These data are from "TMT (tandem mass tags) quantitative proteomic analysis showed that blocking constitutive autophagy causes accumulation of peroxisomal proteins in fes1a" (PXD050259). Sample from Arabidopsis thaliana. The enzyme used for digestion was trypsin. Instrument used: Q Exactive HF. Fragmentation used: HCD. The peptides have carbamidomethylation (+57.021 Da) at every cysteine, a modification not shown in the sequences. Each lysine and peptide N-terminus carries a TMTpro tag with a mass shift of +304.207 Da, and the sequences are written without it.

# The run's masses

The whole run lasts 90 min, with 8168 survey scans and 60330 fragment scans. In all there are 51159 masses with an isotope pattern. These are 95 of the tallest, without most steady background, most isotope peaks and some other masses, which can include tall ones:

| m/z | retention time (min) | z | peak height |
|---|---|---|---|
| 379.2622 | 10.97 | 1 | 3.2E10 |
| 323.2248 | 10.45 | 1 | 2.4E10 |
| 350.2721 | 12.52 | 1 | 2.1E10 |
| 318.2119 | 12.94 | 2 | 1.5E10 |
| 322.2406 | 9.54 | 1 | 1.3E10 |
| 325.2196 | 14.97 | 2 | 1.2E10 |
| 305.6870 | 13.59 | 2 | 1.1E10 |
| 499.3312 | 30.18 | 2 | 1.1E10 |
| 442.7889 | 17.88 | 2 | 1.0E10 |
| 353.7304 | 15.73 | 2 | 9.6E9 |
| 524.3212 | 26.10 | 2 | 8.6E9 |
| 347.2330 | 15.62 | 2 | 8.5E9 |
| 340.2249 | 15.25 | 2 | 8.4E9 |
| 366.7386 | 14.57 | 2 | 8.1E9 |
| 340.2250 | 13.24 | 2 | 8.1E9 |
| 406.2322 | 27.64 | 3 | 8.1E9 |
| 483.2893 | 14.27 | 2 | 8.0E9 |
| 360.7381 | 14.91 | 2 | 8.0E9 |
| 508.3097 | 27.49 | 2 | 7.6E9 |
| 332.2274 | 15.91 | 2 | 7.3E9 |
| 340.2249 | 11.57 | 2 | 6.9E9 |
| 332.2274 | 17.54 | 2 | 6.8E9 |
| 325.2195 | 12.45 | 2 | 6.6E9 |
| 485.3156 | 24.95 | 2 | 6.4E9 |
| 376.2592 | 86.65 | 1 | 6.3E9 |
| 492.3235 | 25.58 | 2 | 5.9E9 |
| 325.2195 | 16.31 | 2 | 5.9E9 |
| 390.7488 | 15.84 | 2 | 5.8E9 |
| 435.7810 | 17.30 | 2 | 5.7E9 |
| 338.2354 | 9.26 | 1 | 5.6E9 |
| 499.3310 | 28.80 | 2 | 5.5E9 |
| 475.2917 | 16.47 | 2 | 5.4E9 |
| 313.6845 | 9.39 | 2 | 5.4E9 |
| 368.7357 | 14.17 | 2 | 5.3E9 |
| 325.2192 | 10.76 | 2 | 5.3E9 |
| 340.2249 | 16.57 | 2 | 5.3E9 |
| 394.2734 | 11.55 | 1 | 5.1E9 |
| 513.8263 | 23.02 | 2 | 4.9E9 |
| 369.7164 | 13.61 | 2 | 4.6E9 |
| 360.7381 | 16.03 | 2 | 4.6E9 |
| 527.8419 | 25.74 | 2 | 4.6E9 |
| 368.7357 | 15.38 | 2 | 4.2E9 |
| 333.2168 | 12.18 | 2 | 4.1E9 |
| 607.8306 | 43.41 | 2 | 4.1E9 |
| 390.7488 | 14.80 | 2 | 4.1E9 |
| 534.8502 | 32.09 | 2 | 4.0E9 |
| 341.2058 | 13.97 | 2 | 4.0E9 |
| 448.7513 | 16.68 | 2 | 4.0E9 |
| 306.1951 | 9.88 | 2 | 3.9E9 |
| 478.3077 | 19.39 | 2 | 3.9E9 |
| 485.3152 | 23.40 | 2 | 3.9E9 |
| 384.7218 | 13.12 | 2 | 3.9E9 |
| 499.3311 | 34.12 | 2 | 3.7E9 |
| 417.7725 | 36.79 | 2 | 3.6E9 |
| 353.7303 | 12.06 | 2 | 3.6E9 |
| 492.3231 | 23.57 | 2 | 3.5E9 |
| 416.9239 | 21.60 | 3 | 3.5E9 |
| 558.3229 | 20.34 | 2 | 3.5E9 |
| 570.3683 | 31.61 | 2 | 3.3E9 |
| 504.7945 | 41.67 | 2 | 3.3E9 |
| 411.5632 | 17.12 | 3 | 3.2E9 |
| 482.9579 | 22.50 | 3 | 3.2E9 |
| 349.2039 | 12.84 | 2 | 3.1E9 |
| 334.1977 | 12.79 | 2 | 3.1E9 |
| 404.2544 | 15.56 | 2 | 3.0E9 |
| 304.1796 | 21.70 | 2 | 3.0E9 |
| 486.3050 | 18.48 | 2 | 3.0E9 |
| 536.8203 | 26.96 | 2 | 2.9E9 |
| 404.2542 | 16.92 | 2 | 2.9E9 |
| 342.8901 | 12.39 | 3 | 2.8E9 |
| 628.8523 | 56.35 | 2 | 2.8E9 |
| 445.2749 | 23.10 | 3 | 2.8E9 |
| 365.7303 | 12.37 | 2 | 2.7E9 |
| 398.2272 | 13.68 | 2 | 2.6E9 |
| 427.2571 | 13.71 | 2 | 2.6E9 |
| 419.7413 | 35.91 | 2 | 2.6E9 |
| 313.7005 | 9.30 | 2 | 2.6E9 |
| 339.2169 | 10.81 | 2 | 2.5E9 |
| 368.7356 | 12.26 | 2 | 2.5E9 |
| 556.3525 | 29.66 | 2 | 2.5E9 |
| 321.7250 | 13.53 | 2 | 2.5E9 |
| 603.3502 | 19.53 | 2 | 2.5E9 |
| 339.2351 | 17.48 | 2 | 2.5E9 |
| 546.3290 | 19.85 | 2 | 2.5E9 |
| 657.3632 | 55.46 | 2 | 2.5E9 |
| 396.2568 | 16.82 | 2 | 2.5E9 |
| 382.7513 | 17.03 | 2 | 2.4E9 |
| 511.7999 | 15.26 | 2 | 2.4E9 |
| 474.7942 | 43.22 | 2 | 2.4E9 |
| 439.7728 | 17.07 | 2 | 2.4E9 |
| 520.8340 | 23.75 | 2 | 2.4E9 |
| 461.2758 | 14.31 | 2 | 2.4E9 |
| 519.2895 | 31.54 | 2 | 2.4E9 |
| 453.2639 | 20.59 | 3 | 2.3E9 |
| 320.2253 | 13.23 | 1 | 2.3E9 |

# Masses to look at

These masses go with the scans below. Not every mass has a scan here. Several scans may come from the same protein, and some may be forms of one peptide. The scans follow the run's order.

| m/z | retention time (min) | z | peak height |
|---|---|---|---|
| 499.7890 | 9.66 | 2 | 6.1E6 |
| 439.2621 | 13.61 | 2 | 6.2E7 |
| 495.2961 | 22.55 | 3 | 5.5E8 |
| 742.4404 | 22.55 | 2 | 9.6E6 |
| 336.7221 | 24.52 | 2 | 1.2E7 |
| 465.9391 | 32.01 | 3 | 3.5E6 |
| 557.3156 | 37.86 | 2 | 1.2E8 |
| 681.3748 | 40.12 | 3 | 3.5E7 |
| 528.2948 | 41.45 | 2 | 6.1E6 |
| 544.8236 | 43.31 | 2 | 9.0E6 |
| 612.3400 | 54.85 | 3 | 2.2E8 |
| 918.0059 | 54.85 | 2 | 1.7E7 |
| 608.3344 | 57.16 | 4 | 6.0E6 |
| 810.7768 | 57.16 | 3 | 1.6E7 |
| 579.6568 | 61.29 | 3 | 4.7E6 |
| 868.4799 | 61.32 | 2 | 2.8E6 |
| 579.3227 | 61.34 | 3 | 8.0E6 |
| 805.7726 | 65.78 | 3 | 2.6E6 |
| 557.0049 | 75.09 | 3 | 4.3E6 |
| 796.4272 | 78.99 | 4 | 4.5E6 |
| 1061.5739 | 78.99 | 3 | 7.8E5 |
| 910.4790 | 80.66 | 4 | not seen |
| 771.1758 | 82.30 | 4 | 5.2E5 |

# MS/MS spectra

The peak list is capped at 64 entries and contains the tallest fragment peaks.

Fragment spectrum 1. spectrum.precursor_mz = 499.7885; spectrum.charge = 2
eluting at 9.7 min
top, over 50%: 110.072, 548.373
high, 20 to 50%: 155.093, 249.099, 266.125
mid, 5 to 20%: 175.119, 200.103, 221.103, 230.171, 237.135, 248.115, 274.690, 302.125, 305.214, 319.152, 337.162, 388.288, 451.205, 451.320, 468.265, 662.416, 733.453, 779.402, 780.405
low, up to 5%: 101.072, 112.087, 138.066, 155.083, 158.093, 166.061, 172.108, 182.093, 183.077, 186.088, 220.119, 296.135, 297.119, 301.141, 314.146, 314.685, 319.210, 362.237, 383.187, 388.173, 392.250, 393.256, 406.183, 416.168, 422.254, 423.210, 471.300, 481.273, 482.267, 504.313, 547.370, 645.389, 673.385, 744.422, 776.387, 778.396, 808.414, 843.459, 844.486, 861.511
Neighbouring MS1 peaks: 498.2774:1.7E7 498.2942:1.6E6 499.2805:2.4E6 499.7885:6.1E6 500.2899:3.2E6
Peaks accounted for: no ion series assigned
Best candidate: no peptide assigned

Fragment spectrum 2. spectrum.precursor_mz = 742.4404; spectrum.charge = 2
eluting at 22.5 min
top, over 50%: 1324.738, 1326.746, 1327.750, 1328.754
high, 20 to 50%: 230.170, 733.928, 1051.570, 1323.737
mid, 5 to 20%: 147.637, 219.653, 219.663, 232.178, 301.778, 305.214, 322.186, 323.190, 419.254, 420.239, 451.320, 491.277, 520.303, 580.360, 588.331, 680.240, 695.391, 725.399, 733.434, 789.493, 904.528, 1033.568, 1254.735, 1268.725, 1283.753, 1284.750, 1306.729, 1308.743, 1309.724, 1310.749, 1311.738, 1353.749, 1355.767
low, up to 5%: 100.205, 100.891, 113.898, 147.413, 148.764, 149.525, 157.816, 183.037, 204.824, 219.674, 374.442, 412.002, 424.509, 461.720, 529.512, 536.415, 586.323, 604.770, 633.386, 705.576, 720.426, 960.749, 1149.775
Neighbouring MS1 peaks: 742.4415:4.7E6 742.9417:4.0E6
Peaks accounted for:
451.320	y1
580.360	y2
695.391	y3
419.254	b1
520.303	b2
633.386	b3
789.493	b4
904.528	b5
1033.568	b6
733.434	prec-H2O 2+
733.928	prec-NH3 2+
305.214	tag ion
Best candidate: NTIRDEK
Conf.: probable, 90%

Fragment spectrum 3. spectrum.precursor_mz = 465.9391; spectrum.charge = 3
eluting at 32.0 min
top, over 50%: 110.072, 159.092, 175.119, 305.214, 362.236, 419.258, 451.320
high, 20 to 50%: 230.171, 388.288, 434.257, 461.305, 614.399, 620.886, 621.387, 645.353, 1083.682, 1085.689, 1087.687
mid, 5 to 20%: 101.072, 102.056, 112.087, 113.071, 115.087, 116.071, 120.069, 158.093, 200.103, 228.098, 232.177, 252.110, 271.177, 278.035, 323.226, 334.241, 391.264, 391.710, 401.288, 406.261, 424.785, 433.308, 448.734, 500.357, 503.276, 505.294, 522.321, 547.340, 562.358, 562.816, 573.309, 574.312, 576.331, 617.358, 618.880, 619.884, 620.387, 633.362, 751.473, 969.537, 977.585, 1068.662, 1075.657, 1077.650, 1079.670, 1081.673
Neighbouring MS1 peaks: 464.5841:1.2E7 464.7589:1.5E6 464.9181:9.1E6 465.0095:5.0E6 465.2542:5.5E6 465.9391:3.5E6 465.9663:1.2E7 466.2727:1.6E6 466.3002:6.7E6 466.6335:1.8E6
Peaks accounted for:
175.119	y1
401.288	y3
500.357	y4
614.399	y5
419.258	b1
645.353	b3
391.710	b4 2+
448.734	b5 2+
158.093	y1-NH3
271.177	y2-NH3
391.264	a1
617.358	a3
102.056	immonium E
110.072	immonium H
112.087	immonium R-NH3
305.214	tag ion
Best candidate: NPEHNVLLR
Conf.: secure, 99%

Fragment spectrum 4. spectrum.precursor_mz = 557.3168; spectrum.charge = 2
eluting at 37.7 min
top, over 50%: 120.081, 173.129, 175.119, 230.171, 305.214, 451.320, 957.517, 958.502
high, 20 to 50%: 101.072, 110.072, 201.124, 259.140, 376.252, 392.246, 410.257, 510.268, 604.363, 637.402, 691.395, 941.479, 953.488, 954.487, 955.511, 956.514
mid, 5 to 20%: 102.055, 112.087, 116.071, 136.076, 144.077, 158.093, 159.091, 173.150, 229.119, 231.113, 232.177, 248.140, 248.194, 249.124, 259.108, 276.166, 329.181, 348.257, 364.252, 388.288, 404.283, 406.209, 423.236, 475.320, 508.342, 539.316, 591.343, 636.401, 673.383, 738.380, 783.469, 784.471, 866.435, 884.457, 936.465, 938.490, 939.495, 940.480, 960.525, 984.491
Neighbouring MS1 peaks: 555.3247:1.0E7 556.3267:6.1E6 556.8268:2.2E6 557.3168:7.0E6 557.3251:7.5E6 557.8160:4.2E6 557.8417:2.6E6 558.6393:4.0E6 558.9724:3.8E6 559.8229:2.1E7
Peaks accounted for:
175.119	y1
276.166	y2
423.236	y3
510.268	y4
738.380	y6
376.252	b1
475.320	b2
604.363	b3
691.395	b4
158.093	y1-NH3
259.140	y2-NH3
406.209	y3-NH3
673.383	b4-H2O
348.257	a1
102.055	immonium E
112.087	immonium R-NH3
120.081	immonium F
305.214	tag ion
Best candidate: AVESFTR
Conf.: secure, 99%

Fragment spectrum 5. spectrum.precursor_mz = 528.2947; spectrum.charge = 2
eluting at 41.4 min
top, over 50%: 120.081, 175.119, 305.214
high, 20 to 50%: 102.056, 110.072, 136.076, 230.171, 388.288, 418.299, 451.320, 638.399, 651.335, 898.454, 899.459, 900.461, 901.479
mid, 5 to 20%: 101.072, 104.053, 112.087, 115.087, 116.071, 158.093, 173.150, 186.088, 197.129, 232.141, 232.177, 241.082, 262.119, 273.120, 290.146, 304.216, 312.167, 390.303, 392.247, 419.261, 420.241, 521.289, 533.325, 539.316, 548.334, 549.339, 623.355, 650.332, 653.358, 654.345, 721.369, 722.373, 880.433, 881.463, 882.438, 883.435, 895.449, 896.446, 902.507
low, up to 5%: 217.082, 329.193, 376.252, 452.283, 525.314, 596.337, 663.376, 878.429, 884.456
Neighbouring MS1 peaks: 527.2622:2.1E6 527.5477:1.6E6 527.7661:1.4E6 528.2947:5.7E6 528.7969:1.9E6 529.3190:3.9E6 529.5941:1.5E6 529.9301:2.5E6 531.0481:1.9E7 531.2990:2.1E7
Peaks accounted for:
175.119	y1
290.146	y2
392.247	b1
539.316	b2
596.337	b3
653.358	b4
881.463	b6
158.093	y1-NH3
273.120	y2-NH3
262.119	int(FGG)
112.087	immonium R-NH3
120.081	immonium F
305.214	tag ion
Best candidate: SFGGLDR
Conf.: secure, 98%

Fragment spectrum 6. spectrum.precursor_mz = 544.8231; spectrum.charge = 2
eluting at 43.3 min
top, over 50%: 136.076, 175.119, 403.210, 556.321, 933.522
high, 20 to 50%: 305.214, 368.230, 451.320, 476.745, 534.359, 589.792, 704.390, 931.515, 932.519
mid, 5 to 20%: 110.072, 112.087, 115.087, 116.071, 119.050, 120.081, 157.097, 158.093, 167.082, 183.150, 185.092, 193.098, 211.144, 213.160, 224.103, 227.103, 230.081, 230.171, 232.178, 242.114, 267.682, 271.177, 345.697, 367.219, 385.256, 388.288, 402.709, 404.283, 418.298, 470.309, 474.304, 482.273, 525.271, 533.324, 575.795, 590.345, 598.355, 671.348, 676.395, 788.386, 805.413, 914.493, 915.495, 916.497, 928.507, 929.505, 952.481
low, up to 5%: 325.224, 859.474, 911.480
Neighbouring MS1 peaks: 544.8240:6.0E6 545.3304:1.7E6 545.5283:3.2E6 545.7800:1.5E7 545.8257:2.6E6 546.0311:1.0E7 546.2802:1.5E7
Peaks accounted for:
175.119	y1
385.256	y3
556.321	y5
671.348	y6
418.298	b1
533.324	b2
590.345	b3
704.390	b4
158.093	y1-NH3
271.177	y2-NH3
368.230	y3-NH3
482.273	y4-NH3
676.395	a4
112.087	immonium R-NH3
305.214	tag ion
Best candidate: LDGNPLR
Conf.: secure, 98%

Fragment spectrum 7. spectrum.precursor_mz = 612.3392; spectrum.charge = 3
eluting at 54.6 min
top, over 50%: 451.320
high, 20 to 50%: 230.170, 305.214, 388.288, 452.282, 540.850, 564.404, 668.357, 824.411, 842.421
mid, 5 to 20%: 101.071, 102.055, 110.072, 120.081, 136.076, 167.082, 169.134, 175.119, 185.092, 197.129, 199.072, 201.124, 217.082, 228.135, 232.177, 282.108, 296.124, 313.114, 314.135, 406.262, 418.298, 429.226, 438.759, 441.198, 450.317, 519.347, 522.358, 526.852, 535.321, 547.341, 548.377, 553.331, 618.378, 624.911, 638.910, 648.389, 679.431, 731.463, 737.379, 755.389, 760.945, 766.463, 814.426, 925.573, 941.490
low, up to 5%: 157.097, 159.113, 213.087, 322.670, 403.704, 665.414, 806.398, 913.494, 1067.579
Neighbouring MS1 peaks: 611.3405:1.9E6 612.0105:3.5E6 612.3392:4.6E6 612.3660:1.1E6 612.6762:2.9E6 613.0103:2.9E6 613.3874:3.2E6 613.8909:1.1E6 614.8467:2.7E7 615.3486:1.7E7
Peaks accounted for:
451.320	y1
564.404	y2
679.431	y3
766.463	y4
452.282	b1
553.331	b2
668.357	b3
755.389	b4
842.421	b5
941.490	b6
438.759	y5-H2O 2+
535.321	b2-H2O
737.379	b4-H2O
824.411	b5-H2O
814.426	a5
913.494	a6
199.072	int(TD-H2O)
217.082	int(TD)
228.135	int(VQ)
101.071	immonium Q
120.081	immonium F
305.214	tag ion
Best candidate: FTDSSVQSDIK
Conf.: secure, 99%

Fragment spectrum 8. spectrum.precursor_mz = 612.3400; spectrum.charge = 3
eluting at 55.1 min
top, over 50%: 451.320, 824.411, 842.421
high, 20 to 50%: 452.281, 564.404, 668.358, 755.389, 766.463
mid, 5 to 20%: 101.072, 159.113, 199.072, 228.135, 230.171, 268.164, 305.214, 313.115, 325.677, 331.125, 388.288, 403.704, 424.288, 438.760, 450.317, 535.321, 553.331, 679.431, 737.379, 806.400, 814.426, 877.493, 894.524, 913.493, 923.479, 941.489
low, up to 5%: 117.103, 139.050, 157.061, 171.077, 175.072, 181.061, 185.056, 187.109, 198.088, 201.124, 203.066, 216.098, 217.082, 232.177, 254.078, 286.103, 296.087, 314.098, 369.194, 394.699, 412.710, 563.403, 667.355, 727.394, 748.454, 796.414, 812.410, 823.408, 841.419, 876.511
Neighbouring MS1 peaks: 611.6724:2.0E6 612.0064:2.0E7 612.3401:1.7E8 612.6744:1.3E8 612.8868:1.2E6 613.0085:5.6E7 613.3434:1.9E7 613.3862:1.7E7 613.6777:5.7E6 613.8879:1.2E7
The same precursor as scan 7. The peaks in common include that scan's b3, b4, b5, b6, y1, y2, y3 and y4.
Peaks accounted for:
451.320	y1
564.404	y2
679.431	y3
766.463	y4
894.524	y5
452.281	b1
553.331	b2
668.358	b3
755.389	b4
842.421	b5
941.489	b6
748.454	y4-H2O
876.511	y5-H2O
877.493	y5-NH3
438.760	y5-H2O 2+
535.321	b2-H2O
737.379	b4-H2O
824.411	b5-H2O
923.479	b6-H2O
424.288	a1
727.394	a4
814.426	a5
913.493	a6
157.061	int(SS-H2O)
159.113	int(SV-CO)
175.072	int(SS)
185.056	int(DS-H2O)
187.109	int(SV)
198.088	int(QS-H2O)
199.072	int(TD-H2O)
203.066	int(DS)
216.098	int(QS)
217.082	int(TD)
228.135	int(VQ)
313.115	int(QSD-H2O)
331.125	int(QSD)
101.072	immonium Q
305.214	tag ion
Best candidate: FTDSSVQSDIK
Conf.: secure, 99%

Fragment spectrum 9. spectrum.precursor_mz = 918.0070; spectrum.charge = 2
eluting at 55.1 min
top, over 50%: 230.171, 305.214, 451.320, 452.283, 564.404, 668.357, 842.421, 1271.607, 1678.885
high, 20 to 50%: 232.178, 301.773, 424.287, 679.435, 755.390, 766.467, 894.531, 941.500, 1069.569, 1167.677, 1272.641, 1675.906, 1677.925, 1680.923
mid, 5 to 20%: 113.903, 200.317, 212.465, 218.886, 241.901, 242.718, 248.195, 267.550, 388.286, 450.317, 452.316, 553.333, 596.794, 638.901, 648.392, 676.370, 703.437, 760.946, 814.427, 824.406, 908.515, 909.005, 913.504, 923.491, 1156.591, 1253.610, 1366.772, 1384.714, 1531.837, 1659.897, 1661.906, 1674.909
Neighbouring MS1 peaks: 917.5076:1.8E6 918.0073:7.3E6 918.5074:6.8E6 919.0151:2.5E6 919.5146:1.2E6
Same neutral mass as scan 8, at another charge and at about the same time. Recurring here: that scan's b4, b5, b6, y1, y2, y3, y4 and y5.
Peaks accounted for:
451.320	y1
564.404	y2
679.435	y3
766.467	y4
894.531	y5
1167.677	y8
452.283	b1
553.333	b2
668.357	b3
755.390	b4
842.421	b5
941.500	b6
1069.569	b7
1156.591	b8
1271.607	b9
1384.714	b10
824.406	b5-H2O
923.491	b6-H2O
1253.610	b9-H2O
424.287	a1
814.427	a5
913.504	a6
909.005	prec-H2O 2+
305.214	tag ion
Best candidate: FTDSSVQSDIK
Conf.: secure, 99%

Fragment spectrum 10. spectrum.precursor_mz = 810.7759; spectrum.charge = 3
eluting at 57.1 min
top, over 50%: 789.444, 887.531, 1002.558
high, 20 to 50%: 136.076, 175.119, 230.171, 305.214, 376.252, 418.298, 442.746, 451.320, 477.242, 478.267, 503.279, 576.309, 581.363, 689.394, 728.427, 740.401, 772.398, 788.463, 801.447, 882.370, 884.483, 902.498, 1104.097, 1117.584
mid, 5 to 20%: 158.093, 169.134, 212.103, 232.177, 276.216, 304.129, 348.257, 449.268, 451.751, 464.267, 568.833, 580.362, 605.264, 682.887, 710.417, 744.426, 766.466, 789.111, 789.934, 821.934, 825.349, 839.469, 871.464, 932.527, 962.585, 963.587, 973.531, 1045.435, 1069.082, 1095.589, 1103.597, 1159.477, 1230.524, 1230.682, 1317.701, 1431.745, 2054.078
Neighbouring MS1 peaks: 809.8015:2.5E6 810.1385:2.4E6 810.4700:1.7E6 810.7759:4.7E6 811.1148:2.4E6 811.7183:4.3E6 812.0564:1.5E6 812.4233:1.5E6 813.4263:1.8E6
Peaks accounted for:
175.119	y1
477.242	y5
576.309	y6
689.394	y7
788.463	y8
887.531	y9
1002.558	y10
1117.584	y11
1317.701	y13
1431.745	y14
932.527	y15 2+
772.398	b8 2+
821.934	b9 2+
871.464	b10 2+
158.093	y1-NH3
503.279	b2-CH4SO
1069.082	b15-H2O 2+
789.444	prec-CH4SO 3+
305.214	tag ion
Best candidate: M[Oxidation]DKNSIDDVVLVGGSTR
Conf.: secure, 99%
Another precursor seems to contribute: IYYGTAASAANYGGYGGNSDR [z=3] - b2 581.363, y6 605.264, b3 744.426, b4 801.447, y8 825.349, y9 882.370, b5 902.498, b6 973.531, y10 1045.435, y11 1159.477

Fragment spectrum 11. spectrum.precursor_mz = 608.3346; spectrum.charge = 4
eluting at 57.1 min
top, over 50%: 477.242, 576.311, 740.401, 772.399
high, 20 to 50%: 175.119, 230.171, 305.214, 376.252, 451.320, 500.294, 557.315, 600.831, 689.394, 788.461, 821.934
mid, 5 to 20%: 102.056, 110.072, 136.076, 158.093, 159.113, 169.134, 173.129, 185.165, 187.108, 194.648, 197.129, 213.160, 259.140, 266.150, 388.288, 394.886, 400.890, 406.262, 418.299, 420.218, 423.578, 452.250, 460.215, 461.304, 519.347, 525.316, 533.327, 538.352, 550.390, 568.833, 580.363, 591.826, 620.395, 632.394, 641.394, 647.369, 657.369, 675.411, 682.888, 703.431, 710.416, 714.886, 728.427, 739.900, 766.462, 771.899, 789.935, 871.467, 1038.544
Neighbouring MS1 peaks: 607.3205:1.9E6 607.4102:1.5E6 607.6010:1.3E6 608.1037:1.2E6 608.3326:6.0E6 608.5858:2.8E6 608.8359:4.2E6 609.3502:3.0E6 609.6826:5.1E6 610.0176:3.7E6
The same neutral mass as scan 10, in a different charge state and at about the same time. Recurring here: scan 10's b8 2+, b9 2+, b10 2+, y1, y5, y6, y7 and y8.
Peaks accounted for:
175.119	y1
420.218	y4
477.242	y5
576.311	y6
689.394	y7
788.461	y8
452.250	b1
500.294	b3 2+
557.315	b4 2+
600.831	b5 2+
657.369	b6 2+
714.886	b7 2+
772.399	b8 2+
821.934	b9 2+
871.467	b10 2+
158.093	y1-NH3
259.140	y2-NH3
460.215	y5-NH3
591.826	b5-H2O 2+
185.165	int(VL-CO)
213.160	int(VL)
305.214	tag ion
Best candidate: M[Oxidation]DKNSIDDVVLVGGSTR
Conf.: secure, 99%

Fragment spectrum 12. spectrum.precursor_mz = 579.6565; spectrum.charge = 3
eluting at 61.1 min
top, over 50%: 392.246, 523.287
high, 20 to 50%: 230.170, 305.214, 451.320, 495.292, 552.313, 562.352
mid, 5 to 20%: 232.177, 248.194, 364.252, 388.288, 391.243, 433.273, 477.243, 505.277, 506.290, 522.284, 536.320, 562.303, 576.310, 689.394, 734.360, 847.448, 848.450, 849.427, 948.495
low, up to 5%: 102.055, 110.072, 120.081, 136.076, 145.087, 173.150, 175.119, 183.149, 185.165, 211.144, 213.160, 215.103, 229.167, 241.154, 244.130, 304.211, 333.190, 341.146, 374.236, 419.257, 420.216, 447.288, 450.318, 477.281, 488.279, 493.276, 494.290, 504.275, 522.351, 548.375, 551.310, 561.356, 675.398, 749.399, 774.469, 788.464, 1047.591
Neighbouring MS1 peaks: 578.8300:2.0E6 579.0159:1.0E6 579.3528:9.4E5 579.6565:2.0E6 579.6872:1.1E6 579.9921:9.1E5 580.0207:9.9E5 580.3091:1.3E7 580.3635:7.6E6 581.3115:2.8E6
Peaks accounted for:
175.119	y1
420.216	y4
477.243	y5
576.310	y6
689.394	y7
788.464	y8
419.257	b1
506.290	b2
849.427	b5
948.495	b6
488.279	b2-H2O
305.214	tag ion
Best candidate: NSIDDVVLVGGSTR selected as M+1
Conf.: probable, 90%

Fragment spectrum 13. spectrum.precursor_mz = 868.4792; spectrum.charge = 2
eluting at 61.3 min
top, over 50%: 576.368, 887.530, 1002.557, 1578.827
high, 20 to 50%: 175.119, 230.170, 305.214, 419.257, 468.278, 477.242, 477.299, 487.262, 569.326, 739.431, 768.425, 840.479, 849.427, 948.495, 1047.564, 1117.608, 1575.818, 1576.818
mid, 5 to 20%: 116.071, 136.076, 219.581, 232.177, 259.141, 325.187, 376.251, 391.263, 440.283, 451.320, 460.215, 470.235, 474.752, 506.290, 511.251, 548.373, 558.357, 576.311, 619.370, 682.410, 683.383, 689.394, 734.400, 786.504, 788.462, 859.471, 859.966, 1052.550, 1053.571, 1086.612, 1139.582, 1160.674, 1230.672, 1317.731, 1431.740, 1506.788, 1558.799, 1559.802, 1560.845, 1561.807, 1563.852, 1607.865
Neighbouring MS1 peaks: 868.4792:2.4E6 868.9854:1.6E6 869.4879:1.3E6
Relative to scan 10, the neutral mass is about 694.36 Da lighter. The peaks in common include that scan's y1, y5, y6, y7, y8, y9 and y10.
Peaks accounted for:
175.119	y1
477.242	y5
576.311	y6
689.394	y7
788.462	y8
887.530	y9
1002.557	y10
1230.672	y12
419.257	b1
506.290	b2
619.370	b3
734.400	b4
849.427	b5
948.495	b6
1047.564	b7
259.141	y2-NH3
460.215	y5-NH3
391.263	a1
859.471	prec-H2O 2+
859.966	prec-NH3 2+
305.214	tag ion
Best candidate: NSIDDVVLVGGSTR
Conf.: secure, 99%

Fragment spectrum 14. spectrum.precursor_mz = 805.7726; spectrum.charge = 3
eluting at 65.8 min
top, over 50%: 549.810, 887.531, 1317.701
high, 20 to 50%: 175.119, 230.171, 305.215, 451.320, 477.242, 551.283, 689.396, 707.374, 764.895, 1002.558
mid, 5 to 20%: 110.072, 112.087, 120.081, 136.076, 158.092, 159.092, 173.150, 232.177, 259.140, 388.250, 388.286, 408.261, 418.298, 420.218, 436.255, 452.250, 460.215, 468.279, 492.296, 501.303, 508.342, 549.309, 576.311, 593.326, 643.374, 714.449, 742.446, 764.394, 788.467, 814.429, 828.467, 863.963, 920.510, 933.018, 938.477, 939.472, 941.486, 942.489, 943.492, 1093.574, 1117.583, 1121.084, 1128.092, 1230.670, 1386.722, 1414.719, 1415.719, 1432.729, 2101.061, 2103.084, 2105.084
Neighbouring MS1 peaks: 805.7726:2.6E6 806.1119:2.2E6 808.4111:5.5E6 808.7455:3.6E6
Against scan 10, this peptide measures about 15.01 Da lighter. The peaks in common include scan 10's y5, y6, y7, y8, y9, y10, y11 and y13. Shifted by that mass, divided by the ion's charge: scan 10's b8 2+ to 764.895, b9 2+ to 814.429, b10 2+ to 863.963.
Peaks accounted for:
175.119	y1
420.218	y4
477.242	y5
576.311	y6
689.396	y7
788.467	y8
887.531	y9
1002.558	y10
1117.583	y11
1230.670	y12
1317.701	y13
1432.729	y14
933.018	y15 2+
436.255	b1
551.283	b2
492.296	b3 2+
549.810	b4 2+
593.326	b5 2+
707.374	b7 2+
764.895	b8 2+
814.429	b9 2+
863.963	b10 2+
920.510	b11 2+
158.092	y1-NH3
259.140	y2-NH3
460.215	y5-NH3
1414.719	y14-H2O
408.261	a1
112.087	immonium R-NH3
305.215	tag ion
1415.719	y14-H2O isotope
Best candidate: MDKN[Deamidated]SIDDVVLVGGSTR
Conf.: secure, 99%

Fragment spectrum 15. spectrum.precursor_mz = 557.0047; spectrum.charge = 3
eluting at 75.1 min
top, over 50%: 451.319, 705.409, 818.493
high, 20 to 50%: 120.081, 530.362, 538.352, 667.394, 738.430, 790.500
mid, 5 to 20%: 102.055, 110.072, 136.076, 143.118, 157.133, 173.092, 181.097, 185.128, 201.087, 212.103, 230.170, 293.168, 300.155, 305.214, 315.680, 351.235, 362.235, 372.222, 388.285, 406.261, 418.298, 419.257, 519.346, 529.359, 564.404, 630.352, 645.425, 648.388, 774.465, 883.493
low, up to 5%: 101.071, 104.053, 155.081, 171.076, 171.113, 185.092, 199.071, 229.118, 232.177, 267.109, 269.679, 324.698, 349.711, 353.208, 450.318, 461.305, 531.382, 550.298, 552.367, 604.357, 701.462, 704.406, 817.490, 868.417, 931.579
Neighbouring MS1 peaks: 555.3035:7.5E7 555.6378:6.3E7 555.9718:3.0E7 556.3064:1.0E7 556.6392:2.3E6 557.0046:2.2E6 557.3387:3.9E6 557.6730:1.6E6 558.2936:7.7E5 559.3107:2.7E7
Peaks accounted for:
451.319	y1
538.352	y2
269.679	y2 2+
667.394	y3
738.430	y4
406.261	b1
519.346	b2
648.388	b3
705.409	b4
818.493	b5
931.579	b6
790.500	a5
143.118	int(GL-CO)
157.133	int(IA-CO)
171.113	int(GL)
173.092	int(AE-CO)
185.128	int(IA)
201.087	int(AE)
300.155	int(LEG)
102.055	immonium E
305.214	tag ion
Best candidate: TLEGLIAESK
Conf.: secure, 99%

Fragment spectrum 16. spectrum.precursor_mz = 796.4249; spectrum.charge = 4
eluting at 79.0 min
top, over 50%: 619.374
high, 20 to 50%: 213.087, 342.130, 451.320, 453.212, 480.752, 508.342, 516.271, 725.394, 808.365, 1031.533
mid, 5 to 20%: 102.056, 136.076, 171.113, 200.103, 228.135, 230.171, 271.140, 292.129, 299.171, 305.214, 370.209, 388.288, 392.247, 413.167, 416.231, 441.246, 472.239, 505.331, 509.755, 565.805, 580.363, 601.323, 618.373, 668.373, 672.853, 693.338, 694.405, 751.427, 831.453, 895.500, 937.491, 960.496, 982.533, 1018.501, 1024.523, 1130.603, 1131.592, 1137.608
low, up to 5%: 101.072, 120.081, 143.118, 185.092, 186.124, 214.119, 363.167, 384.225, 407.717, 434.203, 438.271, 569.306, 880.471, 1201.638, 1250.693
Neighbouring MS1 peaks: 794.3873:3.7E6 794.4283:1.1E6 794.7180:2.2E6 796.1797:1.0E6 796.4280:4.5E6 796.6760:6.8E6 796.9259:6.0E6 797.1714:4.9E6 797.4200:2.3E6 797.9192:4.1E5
Peaks accounted for:
451.320	y1
580.363	y2
694.405	y3
751.427	y4
880.471	y5
937.491	y6
1024.523	y7
1137.608	y8
569.306	y8 2+
1250.693	y9
392.247	b1
505.331	b2
619.374	b3
831.453	b5
960.496	b6
1031.533	b7
1130.603	b8
1201.638	b9
982.533	y17-H2O 2+
200.103	int(GAA)
271.140	int(QAA)
292.129	int(AYG)
299.171	int(AVQ)
342.130	int(PDE)
363.167	int(AYGA)
370.209	int(AAVQ)
384.225	int(QAAI)
413.167	int(PDEA)
101.072	immonium Q
102.056	immonium E
136.076	immonium Y
305.214	tag ion
Best candidate: SINPDEAVAYGAAVQAAILSGEGNEK
Conf.: secure, 99%

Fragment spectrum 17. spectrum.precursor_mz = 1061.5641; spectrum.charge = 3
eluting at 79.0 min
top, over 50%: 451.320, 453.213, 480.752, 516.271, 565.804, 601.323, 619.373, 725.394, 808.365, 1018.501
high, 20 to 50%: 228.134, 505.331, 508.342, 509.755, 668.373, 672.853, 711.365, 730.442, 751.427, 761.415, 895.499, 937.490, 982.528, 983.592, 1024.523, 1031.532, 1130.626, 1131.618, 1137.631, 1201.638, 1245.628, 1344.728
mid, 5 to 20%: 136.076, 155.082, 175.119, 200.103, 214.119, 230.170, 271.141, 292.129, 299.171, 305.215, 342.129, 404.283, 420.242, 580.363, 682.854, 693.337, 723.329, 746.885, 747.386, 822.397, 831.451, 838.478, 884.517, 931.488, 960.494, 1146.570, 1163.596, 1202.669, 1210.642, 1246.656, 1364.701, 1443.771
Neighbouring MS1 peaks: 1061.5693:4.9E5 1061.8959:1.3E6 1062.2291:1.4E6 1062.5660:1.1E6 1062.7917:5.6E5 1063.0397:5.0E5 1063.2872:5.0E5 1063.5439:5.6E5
The same neutral mass as scan 16, at another charge and at about the same time. Shared peaks include that scan's b6, b7, b9, y1, y2, y4, y6 and y7.
Peaks accounted for:
451.320	y1
580.363	y2
751.427	y4
937.490	y6
1024.523	y7
505.331	b2
619.373	b3
831.451	b5
960.494	b6
1031.532	b7
1201.638	b9
1364.701	b10
982.528	y17-H2O 2+
200.103	int(GAA)
271.141	int(QAA)
292.129	int(AYG)
299.171	int(AVQ)
342.129	int(PDE)
136.076	immonium Y
305.215	tag ion
Best candidate: SINPDEAVAYGAAVQAAILSGEGNEK
Conf.: probable, 90%

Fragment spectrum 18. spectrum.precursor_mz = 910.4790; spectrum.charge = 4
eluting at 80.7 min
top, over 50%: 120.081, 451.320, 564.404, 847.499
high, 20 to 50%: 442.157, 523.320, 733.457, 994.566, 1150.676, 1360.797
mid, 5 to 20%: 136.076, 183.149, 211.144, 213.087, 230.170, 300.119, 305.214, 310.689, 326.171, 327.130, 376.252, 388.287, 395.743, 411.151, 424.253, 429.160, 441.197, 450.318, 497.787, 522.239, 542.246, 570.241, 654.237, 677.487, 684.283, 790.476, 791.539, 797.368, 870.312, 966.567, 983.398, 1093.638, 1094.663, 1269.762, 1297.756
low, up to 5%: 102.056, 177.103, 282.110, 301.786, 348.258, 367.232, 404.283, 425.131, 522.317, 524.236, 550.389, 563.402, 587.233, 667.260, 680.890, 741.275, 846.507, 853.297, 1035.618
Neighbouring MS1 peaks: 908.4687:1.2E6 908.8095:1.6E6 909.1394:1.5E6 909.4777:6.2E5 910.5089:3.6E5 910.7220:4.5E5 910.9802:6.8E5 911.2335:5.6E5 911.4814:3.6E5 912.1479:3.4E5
Peaks accounted for:
451.320	y1
564.404	y2
677.487	y3
376.252	b1
523.320	b2
733.457	b4
790.476	b5
847.499	b6
994.566	b7
1093.638	b8
348.258	a1
966.567	a7
183.149	int(PL-CO)
211.144	int(PL)
213.087	int(PD)
282.110	int(PDS-H2O)
300.119	int(PDS)
326.171	int(DIP)
327.130	int(PDN)
442.157	int(PDND)
654.237	int(PDNDPD)
120.081	immonium F
305.214	tag ion
Best candidate: AFPLGGFVGFPDNDPDSDIPVDDRNLLK
Conf.: probable, 90%

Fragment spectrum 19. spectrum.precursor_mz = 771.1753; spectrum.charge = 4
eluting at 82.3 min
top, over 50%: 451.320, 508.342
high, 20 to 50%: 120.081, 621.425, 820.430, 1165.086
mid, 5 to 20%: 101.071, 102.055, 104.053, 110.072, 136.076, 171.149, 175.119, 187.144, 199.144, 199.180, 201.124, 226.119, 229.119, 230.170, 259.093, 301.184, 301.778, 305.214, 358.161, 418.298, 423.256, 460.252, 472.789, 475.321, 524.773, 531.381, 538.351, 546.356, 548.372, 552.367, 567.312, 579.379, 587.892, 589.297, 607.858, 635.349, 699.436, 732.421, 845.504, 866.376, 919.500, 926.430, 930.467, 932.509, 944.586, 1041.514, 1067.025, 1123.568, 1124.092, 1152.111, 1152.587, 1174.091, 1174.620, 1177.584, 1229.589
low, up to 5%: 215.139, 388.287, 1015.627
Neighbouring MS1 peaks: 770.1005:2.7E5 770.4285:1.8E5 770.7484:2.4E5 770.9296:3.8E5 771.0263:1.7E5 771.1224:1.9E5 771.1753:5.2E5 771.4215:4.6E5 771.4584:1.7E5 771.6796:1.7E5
Peaks accounted for:
451.320	y1
508.342	y2
621.425	y3
418.298	b1
475.321	b2
635.349	b3
820.430	b5
919.500	b6
1177.584	b8
1067.025	b16 2+
1123.568	b17 2+
1174.091	b18 2+
1165.086	b18-H2O 2+
187.144	int(LT-CO)
201.124	int(VE-CO)
215.139	int(LT)
229.119	int(VE)
259.093	int(EE)
358.161	int(VEE)
101.071	immonium Q
102.055	immonium E
305.214	tag ion
Best candidate: LGCGQVEELIEEARDELTLIGK selected as M+1
Conf.: secure, 99%

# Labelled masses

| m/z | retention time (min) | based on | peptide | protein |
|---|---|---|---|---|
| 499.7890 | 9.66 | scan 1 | unknown | - |
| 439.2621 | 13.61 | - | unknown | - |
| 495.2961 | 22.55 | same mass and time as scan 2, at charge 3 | NTIRDEK | HSP70-3 (or a close relative) |
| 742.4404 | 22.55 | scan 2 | NTIRDEK | HSP70-3 (or a close relative) |
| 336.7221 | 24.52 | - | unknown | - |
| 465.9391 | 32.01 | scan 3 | NPEHNVLLR | ARASP2 |
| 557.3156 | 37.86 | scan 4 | AVESFTR | At5g52840 |
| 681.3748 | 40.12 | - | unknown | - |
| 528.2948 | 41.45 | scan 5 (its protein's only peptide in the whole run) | SFGGLDR | MSL1 (rests on one peptide) |
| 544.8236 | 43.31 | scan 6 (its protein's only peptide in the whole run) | LDGNPLR | Leucine-rich repeat protein contains similarity to elicitor-inducible receptor EIR (Q9LUQ2) (rests on one peptide) |
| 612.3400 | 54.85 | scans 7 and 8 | FTDSSVQSDIK | HSP70-3 |
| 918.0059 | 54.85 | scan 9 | FTDSSVQSDIK | HSP70-3 |
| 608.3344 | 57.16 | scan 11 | M[Oxidation]DKNSIDDVVLVGGSTR | HSP70-3 |
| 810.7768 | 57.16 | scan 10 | M[Oxidation]DKNSIDDVVLVGGSTR | HSP70-3 |
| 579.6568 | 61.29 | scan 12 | NSIDDVVLVGGSTR selected as M+1 | HSP70-3 |
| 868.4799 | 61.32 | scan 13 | NSIDDVVLVGGSTR | HSP70-3 |
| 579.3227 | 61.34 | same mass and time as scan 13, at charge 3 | NSIDDVVLVGGSTR | HSP70-3 |
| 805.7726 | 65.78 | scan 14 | MDKN[Deamidated]SIDDVVLVGGSTR | HSP70-3 |
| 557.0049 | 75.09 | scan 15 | TLEGLIAESK | At5g52840 |
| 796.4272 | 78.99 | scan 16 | SINPDEAVAYGAAVQAAILSGEGNEK | HSP70-3 (or a close relative) |
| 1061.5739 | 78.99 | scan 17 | SINPDEAVAYGAAVQAAILSGEGNEK | HSP70-3 (or a close relative) |
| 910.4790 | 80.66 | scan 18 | AFPLGGFVGFPDNDPDSDIPVDDRNLLK | ARASP2 |
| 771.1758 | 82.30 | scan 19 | LGCGQVEELIEEARDELTLIGK selected as M+1 | At5g52840 |

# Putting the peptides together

- Scans 2, 7, 8, 9, 10, 11, 12, 13, 14, 16 and 17: 5 peptides of Heat shock 70 kDa protein 3 (HSP70-3, O65719). These scans cover residues 81-91, 332-348, 368-393 and 557-563 of its 649 residues. 2 of the peptides could also come from a close relative.
- Scans 3 and 18: 2 peptides of Probable membrane metalloprotease ARASP2, chloroplastic (ARASP2, O23053). These scans cover residues 136-163 and 255-263 of its 441 residues.
- Scans 4, 15 and 19: 3 peptides of Probable NADH dehydrogenase [ubiquinone] 1 alpha subcomplex subunit 5, mitochondrial (At5g52840, Q9FLX7). These scans cover residues 56-62, 81-102 and 145-154 of its 169 residues.